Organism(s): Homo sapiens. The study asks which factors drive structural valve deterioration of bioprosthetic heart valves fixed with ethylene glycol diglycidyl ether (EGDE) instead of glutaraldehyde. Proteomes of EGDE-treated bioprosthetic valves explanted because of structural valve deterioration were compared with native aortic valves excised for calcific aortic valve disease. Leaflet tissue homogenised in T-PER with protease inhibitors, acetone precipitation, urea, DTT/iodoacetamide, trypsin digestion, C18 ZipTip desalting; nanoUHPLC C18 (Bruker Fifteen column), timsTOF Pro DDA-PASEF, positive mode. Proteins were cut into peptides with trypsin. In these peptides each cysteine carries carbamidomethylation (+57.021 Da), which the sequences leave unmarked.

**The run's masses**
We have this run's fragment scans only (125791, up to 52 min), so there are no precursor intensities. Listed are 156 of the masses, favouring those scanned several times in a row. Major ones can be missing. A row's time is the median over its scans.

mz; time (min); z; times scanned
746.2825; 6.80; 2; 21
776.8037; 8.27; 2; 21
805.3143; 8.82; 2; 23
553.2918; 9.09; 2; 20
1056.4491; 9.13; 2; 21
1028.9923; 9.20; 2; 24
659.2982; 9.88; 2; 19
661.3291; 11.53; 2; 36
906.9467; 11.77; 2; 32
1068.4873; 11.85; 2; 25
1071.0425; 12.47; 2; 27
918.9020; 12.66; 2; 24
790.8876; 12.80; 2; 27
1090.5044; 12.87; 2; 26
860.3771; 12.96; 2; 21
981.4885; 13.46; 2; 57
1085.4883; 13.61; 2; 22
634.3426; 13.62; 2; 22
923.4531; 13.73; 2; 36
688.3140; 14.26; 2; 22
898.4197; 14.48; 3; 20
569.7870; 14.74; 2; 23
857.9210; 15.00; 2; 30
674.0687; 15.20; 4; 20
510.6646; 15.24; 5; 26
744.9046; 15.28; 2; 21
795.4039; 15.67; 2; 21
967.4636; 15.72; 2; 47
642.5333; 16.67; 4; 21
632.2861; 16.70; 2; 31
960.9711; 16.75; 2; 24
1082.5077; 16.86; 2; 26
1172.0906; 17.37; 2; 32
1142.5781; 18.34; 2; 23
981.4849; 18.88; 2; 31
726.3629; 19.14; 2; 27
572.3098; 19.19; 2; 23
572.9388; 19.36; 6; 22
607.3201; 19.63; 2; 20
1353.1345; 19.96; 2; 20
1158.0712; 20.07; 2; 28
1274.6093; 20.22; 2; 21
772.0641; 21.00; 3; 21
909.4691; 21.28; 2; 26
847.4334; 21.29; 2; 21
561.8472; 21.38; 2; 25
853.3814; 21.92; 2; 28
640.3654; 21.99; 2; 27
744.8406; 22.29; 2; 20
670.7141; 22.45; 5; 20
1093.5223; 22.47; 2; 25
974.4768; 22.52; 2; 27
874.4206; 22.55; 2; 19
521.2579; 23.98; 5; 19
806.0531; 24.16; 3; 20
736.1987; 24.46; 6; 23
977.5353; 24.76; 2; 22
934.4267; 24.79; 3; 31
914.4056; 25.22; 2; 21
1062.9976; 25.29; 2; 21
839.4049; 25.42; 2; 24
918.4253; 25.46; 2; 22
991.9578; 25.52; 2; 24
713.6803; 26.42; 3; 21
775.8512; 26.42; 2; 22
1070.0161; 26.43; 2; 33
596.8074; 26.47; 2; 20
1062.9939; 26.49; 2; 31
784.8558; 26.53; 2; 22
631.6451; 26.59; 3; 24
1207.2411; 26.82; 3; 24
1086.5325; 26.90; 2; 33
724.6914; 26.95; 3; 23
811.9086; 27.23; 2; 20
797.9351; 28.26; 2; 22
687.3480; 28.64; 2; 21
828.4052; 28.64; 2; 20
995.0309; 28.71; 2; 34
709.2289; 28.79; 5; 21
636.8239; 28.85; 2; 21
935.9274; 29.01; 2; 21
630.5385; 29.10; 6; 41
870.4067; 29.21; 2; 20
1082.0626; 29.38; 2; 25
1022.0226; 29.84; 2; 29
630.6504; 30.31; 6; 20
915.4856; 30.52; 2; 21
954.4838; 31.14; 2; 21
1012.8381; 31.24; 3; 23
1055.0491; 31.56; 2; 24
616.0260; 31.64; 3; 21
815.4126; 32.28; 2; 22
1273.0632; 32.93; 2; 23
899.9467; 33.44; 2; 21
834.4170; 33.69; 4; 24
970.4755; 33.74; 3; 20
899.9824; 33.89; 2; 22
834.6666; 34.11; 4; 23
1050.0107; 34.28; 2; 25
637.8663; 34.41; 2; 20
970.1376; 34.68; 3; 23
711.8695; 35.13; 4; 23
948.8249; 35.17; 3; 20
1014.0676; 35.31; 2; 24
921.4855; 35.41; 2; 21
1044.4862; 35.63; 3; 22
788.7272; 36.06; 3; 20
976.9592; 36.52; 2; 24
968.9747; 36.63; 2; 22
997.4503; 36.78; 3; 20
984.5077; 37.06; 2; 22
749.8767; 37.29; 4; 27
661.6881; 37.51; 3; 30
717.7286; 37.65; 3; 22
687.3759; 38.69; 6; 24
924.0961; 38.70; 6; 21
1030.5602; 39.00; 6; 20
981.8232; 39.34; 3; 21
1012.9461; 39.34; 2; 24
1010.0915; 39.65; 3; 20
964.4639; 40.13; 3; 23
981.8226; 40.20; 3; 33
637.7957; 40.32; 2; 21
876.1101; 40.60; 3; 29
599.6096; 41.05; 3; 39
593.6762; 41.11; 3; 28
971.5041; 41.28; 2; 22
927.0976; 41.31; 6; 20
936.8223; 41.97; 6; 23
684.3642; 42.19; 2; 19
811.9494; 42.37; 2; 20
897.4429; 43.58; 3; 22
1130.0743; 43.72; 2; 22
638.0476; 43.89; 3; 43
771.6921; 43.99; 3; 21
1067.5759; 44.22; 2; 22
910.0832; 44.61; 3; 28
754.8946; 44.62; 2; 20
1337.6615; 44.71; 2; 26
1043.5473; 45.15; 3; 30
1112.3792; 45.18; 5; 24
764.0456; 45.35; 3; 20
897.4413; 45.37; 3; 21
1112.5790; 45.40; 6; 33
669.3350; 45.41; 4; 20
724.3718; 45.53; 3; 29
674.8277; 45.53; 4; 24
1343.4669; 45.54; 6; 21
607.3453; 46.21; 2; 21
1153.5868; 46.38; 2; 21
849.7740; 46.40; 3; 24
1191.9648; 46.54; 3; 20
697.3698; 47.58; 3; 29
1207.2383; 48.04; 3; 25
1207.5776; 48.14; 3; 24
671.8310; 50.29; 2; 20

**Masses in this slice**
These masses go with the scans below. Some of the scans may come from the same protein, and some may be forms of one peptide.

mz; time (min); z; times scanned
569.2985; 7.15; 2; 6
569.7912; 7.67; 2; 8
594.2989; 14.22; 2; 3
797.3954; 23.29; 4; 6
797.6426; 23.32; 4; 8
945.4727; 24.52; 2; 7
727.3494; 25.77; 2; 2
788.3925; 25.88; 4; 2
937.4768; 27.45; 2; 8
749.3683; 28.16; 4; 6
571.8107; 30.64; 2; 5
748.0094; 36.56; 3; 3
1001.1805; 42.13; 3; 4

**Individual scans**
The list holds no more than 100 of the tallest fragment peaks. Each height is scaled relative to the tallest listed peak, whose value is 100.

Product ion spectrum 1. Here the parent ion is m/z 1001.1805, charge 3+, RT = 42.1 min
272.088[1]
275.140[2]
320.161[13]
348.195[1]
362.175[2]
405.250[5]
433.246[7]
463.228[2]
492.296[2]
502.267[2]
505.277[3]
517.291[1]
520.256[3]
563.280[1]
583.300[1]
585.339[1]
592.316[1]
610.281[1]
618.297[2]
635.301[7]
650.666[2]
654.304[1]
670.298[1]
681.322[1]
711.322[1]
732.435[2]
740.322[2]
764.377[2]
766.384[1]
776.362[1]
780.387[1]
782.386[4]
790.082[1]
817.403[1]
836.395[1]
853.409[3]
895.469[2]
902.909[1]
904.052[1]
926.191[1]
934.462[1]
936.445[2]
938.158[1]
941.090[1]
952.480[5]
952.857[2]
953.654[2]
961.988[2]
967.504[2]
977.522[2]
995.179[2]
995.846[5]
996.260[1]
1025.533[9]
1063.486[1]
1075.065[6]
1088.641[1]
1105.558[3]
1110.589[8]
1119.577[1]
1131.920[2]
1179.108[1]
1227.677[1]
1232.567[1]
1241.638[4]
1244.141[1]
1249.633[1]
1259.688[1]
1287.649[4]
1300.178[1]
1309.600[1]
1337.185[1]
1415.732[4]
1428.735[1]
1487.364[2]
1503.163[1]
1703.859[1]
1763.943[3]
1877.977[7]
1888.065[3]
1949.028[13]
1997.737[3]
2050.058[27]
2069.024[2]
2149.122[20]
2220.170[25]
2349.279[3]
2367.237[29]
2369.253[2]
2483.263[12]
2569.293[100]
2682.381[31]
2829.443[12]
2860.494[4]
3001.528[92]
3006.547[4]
Ranking:
1. TAFISDFAVTADGNAFIGDIKDKVTAWK (prob. 90%)
Protein: Inter-alpha-trypsin inhibitor heavy chain H1 (ITIH1, P19827)
Ions assigned: 505.277 -> y4; 732.435 -> y6; 1088.641 -> y9; 1877.977 -> y17; 1949.028 -> y18; 2050.058 -> y19; 1025.533 -> y19²⁺; 2149.122 -> y20; 1075.065 -> y20²⁺; 2220.170 -> y21; 1110.589 -> y21²⁺; 2367.237 -> y22; 1241.638 -> y23²⁺; 2569.293 -> y24; 2682.381 -> y25; 2829.443 -> y26; 967.504 -> y27³⁺; 320.161 -> b3; 433.246 -> b4; 635.301 -> b6; 853.409 -> b8; 952.480 -> b9; 502.267 -> b5-H2O; 934.462 -> b9-H2O; 405.250 -> a4; 995.179 -> precursor-H2O³⁺; 3001.528 -> precursor; 348.195 -> int. FIS

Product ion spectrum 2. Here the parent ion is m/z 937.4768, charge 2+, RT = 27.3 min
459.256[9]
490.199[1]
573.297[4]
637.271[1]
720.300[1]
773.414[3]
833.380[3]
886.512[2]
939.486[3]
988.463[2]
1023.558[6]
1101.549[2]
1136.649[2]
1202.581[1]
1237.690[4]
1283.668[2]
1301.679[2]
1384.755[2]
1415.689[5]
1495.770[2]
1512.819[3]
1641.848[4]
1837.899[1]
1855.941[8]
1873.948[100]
Ranking:
1. TMEQFTIHLTVNPQSK (prob. 99%)
Protein: Inter-alpha-trypsin inhibitor heavy chain H1 (ITIH1, P19827)
Ions assigned: 459.256 -> y4; 573.297 -> y5; 773.414 -> y7; 886.512 -> y8; 1023.558 -> y9; 1136.649 -> y10; 1237.690 -> y11; 1384.755 -> y12; 1512.819 -> y13; 1641.848 -> y14; 490.199 -> b4; 637.271 -> b5; 988.463 -> b8; 1101.549 -> b9; 1202.581 -> b10; 1301.679 -> b11; 1415.689 -> b12; 1495.770 -> y13-NH3; 720.300 -> b6-H2O; 833.380 -> b7-H2O; 1283.668 -> b11-H2O; 1873.948 -> precursor

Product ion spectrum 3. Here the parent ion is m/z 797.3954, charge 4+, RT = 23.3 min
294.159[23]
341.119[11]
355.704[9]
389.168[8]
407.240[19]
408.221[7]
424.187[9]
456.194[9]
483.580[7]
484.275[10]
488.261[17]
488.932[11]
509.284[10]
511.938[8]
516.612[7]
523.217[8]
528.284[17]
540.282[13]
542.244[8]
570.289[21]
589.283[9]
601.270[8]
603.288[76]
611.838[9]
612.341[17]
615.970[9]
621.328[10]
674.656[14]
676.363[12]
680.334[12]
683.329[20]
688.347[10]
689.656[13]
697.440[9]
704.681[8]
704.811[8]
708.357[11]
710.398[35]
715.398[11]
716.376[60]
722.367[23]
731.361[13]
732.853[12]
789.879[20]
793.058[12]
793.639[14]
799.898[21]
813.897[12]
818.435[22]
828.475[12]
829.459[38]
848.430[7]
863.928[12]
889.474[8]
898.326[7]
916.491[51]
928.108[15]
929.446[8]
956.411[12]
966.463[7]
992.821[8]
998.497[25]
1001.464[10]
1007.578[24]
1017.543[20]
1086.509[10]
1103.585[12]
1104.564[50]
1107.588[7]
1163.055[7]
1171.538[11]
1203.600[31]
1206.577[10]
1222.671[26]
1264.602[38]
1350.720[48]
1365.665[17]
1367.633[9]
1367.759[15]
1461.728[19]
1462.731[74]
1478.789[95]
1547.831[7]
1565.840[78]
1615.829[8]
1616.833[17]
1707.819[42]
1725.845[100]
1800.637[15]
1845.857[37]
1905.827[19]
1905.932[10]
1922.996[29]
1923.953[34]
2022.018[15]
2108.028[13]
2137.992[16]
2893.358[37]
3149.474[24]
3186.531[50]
Ranking:
1. GHVLFRPTVSQQQSCPTCSTSLLNGHFK (prob. 99%)
Protein: Inter-alpha-trypsin inhibitor heavy chain H1 (ITIH1, P19827)
Ions assigned: 488.261 -> y4; 715.398 -> y6; 828.475 -> y7; 1103.585 -> y10; 1461.728 -> y13; 731.361 -> y13²⁺; 294.159 -> b3; 407.240 -> b4; 710.398 -> b6; 355.704 -> b6²⁺; 1007.578 -> b9; 1222.671 -> b11; 611.838 -> b11²⁺; 408.221 -> b11³⁺; 1350.720 -> b12; 1478.789 -> b13; 1565.840 -> b14; 1725.845 -> b15; 1923.953 -> b17; 2893.358 -> b26; 722.367 -> y13-H2O²⁺; 1547.831 -> b14-H2O; 1707.819 -> b15-H2O; 1905.932 -> b17-H2O; 1171.538 -> b21-NH3²⁺

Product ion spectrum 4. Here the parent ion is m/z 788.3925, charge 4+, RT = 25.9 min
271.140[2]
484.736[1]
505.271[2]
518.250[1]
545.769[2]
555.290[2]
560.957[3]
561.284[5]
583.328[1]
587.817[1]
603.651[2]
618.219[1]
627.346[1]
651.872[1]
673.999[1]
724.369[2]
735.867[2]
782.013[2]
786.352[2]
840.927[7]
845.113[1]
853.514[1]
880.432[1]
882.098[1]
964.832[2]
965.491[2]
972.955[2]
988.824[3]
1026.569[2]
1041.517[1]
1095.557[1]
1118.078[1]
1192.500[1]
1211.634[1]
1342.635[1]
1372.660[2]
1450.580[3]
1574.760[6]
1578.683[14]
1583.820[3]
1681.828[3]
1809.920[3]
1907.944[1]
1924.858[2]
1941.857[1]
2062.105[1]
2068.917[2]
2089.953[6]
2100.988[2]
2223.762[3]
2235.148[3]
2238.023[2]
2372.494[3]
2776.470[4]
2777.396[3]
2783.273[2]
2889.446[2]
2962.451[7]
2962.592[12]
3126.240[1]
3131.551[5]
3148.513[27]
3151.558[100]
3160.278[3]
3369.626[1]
Ranking:
1. GMADQDGLKPTIDKPSEDSPPLEMLGPRR (prob. 90%)
Protein: Inter-alpha-trypsin inhibitor heavy chain H1 (ITIH1, P19827)
Ions assigned: 583.328 -> y10²⁺; 840.927 -> y15²⁺; 560.957 -> y15³⁺; 603.651 -> y16³⁺; 2235.148 -> y20; 1118.078 -> y20²⁺; 845.113 -> y23³⁺; 2776.470 -> y25; 618.219 -> b6; 1342.635 -> b13; 735.867 -> b14²⁺

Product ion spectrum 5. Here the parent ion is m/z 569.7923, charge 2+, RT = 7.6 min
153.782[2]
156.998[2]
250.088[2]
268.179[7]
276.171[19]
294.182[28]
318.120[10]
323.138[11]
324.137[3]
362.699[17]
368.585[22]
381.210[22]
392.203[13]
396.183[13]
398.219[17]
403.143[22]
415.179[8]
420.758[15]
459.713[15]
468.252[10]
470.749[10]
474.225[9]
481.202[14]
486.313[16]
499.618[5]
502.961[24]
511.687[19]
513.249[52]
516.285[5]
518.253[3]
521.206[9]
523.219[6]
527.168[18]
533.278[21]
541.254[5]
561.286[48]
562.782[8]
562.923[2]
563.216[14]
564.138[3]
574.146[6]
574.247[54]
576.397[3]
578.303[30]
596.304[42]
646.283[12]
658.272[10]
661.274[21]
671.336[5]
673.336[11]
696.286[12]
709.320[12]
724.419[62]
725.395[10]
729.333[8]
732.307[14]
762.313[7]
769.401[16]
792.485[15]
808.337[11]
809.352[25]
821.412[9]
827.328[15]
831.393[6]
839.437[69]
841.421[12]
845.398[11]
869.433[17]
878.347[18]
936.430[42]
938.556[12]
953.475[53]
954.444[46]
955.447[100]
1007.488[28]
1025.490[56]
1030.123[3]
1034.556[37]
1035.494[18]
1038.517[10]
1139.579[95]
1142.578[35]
Ranking:
1. IADN[+0.9840]KQSSFK (prob. 99%)
Protein: Inter-alpha-trypsin inhibitor heavy chain H1 (ITIH1, P19827)
Ions assigned: 294.182 -> y2; 381.210 -> y3; 468.252 -> y4; 596.304 -> y5; 362.699 -> y6²⁺; 839.437 -> y7; 954.444 -> y8; 1025.490 -> y9; 513.249 -> y9²⁺; 415.179 -> b4; 671.336 -> b6; 845.398 -> b8; 276.171 -> y2-H2O; 578.303 -> y5-H2O; 821.412 -> y7-H2O; 936.430 -> y8-H2O; 1007.488 -> y9-H2O; 561.286 -> precursor-NH3²⁺

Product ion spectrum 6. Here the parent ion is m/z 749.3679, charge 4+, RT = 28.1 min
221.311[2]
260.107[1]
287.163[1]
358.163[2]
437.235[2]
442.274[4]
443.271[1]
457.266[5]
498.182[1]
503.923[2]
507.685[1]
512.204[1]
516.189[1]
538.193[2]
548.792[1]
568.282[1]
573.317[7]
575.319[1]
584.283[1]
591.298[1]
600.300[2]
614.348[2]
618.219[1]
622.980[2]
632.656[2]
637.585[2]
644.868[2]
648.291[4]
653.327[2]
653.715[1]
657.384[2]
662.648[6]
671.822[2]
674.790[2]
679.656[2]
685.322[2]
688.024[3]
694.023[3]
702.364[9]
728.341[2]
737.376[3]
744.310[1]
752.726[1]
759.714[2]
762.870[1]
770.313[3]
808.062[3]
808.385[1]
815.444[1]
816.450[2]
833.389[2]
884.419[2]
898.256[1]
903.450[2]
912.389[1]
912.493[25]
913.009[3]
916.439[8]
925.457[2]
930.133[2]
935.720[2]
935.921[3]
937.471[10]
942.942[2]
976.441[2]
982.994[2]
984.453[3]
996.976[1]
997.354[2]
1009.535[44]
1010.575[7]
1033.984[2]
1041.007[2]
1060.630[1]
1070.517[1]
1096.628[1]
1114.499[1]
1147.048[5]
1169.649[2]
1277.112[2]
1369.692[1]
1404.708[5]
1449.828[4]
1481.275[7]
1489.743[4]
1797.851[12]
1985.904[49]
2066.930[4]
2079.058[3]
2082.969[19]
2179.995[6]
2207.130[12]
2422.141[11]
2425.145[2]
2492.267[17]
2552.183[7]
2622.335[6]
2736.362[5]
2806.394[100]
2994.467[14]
Compared with scan 4, the neutral mass is about 156.10 Da lighter. Shared peaks include scan 4's b6. Moved by the same mass, divided by the ion's charge: that scan's y15²⁺ to 762.870 (y14²⁺ here), y20 to 2079.058 (y19 here).
Ranking:
1. GMADQDGLKPTIDKPSEDSPPLEMLGPR (prob. 99%)
Protein: Inter-alpha-trypsin inhibitor heavy chain H1 (ITIH1, P19827)
Ions assigned: 442.274 -> y4; 573.317 -> y5; 287.163 -> y5²⁺; 702.364 -> y6; 815.444 -> y7; 912.493 -> y8; 1009.535 -> y9; 548.792 -> y10²⁺; 762.870 -> y14²⁺; 884.419 -> y16²⁺; 2079.058 -> y19; 2207.130 -> y20; 2492.267 -> y23; 2806.394 -> y26; 260.107 -> b3; 618.219 -> b6; 1114.499 -> b11; 671.822 -> b13²⁺; 1985.904 -> b19; 662.648 -> b19³⁺; 2082.969 -> b20; 2179.995 -> b21; 1147.048 -> b22²⁺; 2422.141 -> b23; 808.062 -> b23³⁺; 1277.112 -> b24²⁺; 685.322 -> y6-NH3; 982.994 -> y18-NH3²⁺; 770.313 -> b8-H2O; 984.453 -> b19-H2O²⁺; 2994.467 -> precursor; 516.189 -> int. PSEDS; 568.282 -> int. PPLEM

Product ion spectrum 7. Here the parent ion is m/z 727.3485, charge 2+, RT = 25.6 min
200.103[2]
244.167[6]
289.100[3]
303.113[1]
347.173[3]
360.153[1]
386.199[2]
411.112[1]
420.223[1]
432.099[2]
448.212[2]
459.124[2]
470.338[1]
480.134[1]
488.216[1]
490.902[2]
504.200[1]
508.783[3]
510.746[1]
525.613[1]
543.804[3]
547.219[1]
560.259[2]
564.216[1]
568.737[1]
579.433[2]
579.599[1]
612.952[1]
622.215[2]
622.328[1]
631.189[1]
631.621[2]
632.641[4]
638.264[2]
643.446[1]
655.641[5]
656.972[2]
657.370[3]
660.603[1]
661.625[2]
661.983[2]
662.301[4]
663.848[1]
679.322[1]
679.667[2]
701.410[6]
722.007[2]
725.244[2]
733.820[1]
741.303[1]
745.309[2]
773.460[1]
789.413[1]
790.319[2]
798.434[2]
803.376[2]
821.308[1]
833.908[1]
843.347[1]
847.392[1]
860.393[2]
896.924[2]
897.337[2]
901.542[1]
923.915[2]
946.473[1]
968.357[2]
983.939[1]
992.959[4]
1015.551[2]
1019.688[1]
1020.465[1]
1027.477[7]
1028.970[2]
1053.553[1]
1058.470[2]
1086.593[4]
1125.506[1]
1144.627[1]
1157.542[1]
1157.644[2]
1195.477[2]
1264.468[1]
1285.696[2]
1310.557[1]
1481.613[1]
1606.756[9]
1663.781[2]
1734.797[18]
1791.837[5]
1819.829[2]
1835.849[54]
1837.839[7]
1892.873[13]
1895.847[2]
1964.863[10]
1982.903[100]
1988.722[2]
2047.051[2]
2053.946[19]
Ranking: unassigned

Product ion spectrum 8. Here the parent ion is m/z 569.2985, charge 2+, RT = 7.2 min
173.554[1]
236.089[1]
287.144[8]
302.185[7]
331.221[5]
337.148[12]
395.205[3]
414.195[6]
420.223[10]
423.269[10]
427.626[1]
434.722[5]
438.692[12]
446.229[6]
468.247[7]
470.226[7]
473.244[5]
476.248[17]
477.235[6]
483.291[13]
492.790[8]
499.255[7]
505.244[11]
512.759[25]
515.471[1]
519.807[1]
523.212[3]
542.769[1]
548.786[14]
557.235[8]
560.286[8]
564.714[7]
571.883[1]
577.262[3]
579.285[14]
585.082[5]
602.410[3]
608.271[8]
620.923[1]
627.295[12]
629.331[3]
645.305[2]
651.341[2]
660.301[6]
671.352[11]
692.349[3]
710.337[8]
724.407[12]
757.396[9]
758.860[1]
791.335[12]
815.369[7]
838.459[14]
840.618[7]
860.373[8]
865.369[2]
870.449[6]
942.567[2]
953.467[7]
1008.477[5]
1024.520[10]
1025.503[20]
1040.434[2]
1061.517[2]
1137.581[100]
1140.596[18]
Compared with scan 5, the neutral mass is about 0.99 Da lighter. The peaks in common include that scan's y4. Shifted by that mass, divided by the ion's charge: that scan's b4 to 414.195, y8 to 953.467, y9 to 1024.520, y9²⁺ to 512.759.
Ranking:
1. IADNKQSSFK (prob. 99%)
Protein: Inter-alpha-trypsin inhibitor heavy chain H1 (ITIH1, P19827)
Ions assigned: 468.247 -> y4; 724.407 -> y6; 953.467 -> y8; 477.235 -> y8²⁺; 1024.520 -> y9; 512.759 -> y9²⁺; 414.195 -> b4; 757.396 -> b7; 579.285 -> y5-NH3; 560.286 -> precursor-H2O²⁺

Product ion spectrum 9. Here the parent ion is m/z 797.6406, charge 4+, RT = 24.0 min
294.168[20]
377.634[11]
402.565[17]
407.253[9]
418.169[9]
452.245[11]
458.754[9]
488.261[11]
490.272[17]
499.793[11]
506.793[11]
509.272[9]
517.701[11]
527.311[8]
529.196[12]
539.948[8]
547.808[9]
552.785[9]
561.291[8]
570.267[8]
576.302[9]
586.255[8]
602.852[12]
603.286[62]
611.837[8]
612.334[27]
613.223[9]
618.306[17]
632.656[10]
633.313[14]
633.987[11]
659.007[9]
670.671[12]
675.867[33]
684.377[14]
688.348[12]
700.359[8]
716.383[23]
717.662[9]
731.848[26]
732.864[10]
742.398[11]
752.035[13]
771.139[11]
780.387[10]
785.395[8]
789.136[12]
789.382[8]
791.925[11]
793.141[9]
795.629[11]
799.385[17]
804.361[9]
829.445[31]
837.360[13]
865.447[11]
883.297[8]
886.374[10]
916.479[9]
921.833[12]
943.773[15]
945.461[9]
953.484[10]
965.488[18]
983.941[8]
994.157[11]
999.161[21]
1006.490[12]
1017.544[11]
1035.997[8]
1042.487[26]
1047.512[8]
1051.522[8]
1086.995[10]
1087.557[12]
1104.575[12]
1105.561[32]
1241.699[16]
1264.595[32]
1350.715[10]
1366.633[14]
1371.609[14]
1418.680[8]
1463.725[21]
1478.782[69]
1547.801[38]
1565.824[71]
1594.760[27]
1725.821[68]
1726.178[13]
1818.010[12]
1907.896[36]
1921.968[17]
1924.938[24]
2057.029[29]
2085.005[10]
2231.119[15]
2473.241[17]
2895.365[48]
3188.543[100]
Compared with scan 3, the neutral mass is about 0.98 Da heavier. Recurring here: scan 3's b11²⁺, b12, b13, b14, b15 and y4. Moved by the same mass, divided by the ion's charge: that scan's y6 to 716.383, y7 to 829.445, y10 to 1104.575, y13²⁺ to 731.848.
Ranking:
1. GHVLFRPTVSQQQSCPTCSTSLLN[+0.9840]GHFK (prob. 98%)
Protein: Inter-alpha-trypsin inhibitor heavy chain H1 (ITIH1, P19827)
Ions assigned: 488.261 -> y4; 603.286 -> y5; 716.383 -> y6; 829.445 -> y7; 916.479 -> y8; 458.754 -> y8²⁺; 1017.544 -> y9; 509.272 -> y9²⁺; 1104.575 -> y10; 552.785 -> y10²⁺; 1264.595 -> y11; 731.848 -> y13²⁺; 965.488 -> y25³⁺; 547.808 -> b10²⁺; 611.837 -> b11²⁺; 1350.715 -> b12; 675.867 -> b12²⁺; 1478.782 -> b13; 1565.824 -> b14; 1725.821 -> b15; 1042.487 -> b18²⁺; 586.255 -> y5-NH3; 1087.557 -> y10-NH3; 1547.801 -> b14-H2O; 953.484 -> b17-H2O²⁺; 793.141 -> precursor-H2O⁴⁺

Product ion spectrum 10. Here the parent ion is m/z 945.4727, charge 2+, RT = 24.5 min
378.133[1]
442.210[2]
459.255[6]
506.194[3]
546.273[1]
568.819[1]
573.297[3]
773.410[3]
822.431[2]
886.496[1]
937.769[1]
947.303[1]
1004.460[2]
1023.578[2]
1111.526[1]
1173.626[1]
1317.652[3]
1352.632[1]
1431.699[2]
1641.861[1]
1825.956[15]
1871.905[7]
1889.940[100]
Compared with scan 2, this peptide measures about 15.99 Da heavier. The peaks in common include that scan's y4, y5, y7, y8, y9 and y14. Moved by the same mass: that scan's b4 to 506.194, b8 to 1004.460, b11 to 1317.652, b12 to 1431.699.
Ranking:
1. TM[+15.9949]EQFTIHLTVNPQSK (prob. 99%)
Protein: Inter-alpha-trypsin inhibitor heavy chain H1 (ITIH1, P19827)
Ions assigned: 459.255 -> y4; 573.297 -> y5; 773.410 -> y7; 886.496 -> y8; 1023.578 -> y9; 568.819 -> y10²⁺; 1641.861 -> y14; 378.133 -> b3; 506.194 -> b4; 1004.460 -> b8; 1317.652 -> b11; 1431.699 -> b12; 1889.940 -> precursor

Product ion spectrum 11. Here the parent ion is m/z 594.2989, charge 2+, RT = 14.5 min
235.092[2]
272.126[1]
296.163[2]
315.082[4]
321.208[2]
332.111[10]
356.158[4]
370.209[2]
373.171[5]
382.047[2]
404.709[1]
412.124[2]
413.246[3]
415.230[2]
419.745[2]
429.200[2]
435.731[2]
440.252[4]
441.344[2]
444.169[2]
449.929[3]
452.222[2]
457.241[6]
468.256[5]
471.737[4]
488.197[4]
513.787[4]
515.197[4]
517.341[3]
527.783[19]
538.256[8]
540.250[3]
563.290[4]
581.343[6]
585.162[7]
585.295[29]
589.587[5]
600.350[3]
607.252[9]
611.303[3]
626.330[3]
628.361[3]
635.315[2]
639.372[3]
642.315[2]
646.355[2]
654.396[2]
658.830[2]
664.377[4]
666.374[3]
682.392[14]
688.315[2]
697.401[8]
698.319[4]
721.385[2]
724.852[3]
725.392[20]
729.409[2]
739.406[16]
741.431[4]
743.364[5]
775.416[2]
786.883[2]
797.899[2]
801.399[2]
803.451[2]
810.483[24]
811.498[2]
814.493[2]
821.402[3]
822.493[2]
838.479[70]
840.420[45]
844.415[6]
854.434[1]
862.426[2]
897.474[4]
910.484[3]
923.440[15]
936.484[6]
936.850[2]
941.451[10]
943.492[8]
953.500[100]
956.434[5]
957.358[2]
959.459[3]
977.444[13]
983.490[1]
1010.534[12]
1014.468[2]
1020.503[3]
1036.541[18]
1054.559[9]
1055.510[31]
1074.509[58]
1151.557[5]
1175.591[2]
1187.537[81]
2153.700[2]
Ranking:
1. LPDRVTGVDTD (prob. 99%)
Protein: Inter-alpha-trypsin inhibitor heavy chain H1 (ITIH1, P19827)
Ions assigned: 235.092 -> y2; 607.252 -> y6; 862.426 -> y8; 977.444 -> y9; 1074.509 -> y10; 581.343 -> b5; 682.392 -> b6; 739.406 -> b7; 370.209 -> b7²⁺; 838.479 -> b8; 419.745 -> b8²⁺; 953.500 -> b9; 1054.559 -> b10; 527.783 -> b10²⁺; 332.111 -> y3-H2O; 488.197 -> y5-H2O; 688.315 -> y7-H2O; 844.415 -> y8-H2O; 959.459 -> y9-H2O; 664.377 -> b6-H2O; 721.385 -> b7-H2O; 936.484 -> b9-NH3; 468.256 -> b9-H2O²⁺; 1036.541 -> b10-H2O; 654.396 -> a6; 810.483 -> a8; 585.295 -> precursor-H2O²⁺; 272.126 -> int. GVD; 373.171 -> int. TGVD; 626.330 -> int. PDRVTG

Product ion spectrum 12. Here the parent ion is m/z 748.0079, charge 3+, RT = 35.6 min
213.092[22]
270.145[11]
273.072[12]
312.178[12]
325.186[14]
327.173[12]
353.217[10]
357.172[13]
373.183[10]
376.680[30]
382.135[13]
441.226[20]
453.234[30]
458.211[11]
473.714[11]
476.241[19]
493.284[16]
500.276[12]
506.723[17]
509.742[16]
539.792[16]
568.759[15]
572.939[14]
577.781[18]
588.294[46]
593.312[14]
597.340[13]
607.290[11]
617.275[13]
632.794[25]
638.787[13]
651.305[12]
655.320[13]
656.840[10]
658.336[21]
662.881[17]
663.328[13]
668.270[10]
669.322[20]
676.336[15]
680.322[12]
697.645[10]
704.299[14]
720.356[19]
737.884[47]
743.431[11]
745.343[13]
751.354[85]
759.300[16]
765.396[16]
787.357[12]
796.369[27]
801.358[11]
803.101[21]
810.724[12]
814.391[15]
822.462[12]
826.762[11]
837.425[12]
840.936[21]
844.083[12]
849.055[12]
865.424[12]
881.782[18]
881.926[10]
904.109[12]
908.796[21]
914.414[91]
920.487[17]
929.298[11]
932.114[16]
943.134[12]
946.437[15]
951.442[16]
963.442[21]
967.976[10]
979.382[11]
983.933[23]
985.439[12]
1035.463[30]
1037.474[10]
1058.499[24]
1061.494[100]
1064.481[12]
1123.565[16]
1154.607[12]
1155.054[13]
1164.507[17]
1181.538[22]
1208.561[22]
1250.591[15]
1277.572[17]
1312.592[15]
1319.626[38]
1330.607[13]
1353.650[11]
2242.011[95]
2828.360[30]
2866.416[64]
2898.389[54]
Ranking:
1. KFSEWGNNAFFYYFEHR (prob. 99%)
Protein: Cholinesterase (BCHE, P06276)
Ions assigned: 312.178 -> y2; 441.226 -> y3; 588.294 -> y4; 751.354 -> y5; 914.414 -> y6; 1061.494 -> y7; 1208.561 -> y8; 983.933 -> y15²⁺; 963.442 -> b8; 1181.538 -> b10; 745.343 -> y11-H2O²⁺; 473.714 -> b8-NH3²⁺; 1164.507 -> b10-NH3; 458.211 -> int. FFY

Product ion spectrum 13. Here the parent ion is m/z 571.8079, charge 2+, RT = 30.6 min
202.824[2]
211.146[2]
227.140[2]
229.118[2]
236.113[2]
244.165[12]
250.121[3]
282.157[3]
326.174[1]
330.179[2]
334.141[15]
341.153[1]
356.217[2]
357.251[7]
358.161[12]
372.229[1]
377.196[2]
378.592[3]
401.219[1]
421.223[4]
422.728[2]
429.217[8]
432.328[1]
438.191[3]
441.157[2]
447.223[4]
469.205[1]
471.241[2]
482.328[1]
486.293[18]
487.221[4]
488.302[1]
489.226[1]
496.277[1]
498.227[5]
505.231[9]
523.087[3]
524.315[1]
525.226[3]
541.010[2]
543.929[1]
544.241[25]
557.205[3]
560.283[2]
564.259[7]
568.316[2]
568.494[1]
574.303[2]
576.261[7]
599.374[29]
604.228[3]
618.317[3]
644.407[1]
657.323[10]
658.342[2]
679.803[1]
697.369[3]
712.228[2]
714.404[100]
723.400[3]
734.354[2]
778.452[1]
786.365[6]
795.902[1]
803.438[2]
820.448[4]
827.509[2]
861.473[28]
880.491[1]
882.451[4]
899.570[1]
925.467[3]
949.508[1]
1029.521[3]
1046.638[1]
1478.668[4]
Ranking:
1. E[-18.0106]VAFDLEIPK (prob. 75%)
Protein: Inter-alpha-trypsin inhibitor heavy chain H1 (ITIH1, P19827), if the peptide is right
Ions assigned: 244.165 -> y2; 357.251 -> y3; 486.293 -> y4; 599.374 -> y5; 714.404 -> y6; 861.473 -> y7; 429.217 -> b4; 544.241 -> b5; 657.323 -> b6; 786.365 -> b7; 227.140 -> y2-NH3; 697.369 -> y6-NH3; 422.728 -> y7-NH3²⁺; 401.219 -> a4; 211.146 -> int. IP; 229.118 -> int. DL; 334.141 -> int. AFD; 356.217 -> int. LEI; 358.161 -> int. DLE; 447.223 -> int. AFDL; 505.231 -> int. FDLE

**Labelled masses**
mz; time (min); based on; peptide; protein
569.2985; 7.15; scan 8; IADNKQSSFK; ITIH1
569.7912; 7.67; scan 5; IADN[+0.9840]KQSSFK; ITIH1
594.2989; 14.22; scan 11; LPDRVTGVDTD; ITIH1
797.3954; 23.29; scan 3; GHVLFRPTVSQQQSCPTCSTSLLNGHFK; ITIH1
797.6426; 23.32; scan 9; GHVLFRPTVSQQQSCPTCSTSLLN[+0.9840]GHFK; ITIH1
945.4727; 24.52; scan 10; TM[+15.9949]EQFTIHLTVNPQSK; ITIH1
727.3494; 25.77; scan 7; not assigned; -
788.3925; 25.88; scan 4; GMADQDGLKPTIDKPSEDSPPLEMLGPRR; ITIH1
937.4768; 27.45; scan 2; TMEQFTIHLTVNPQSK; ITIH1
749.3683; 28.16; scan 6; GMADQDGLKPTIDKPSEDSPPLEMLGPR; ITIH1
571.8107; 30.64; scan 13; E[-18.0106]VAFDLEIPK (uncertain); ITIH1, if the peptide is right
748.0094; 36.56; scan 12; KFSEWGNNAFFYYFEHR; BCHE
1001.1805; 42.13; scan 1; TAFISDFAVTADGNAFIGDIKDKVTAWK; ITIH1

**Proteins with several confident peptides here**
- Scans 1, 2, 3, 4, 5, 6, 8, 9, 10 and 11: 7 peptides of Inter-alpha-trypsin inhibitor heavy chain H1 (ITIH1, P19827). These scans cover residues 94-121, 142-157, 230-257, 515-524, 613-641 and 662-672 of its 911 residues. Scan 13 may belong here too.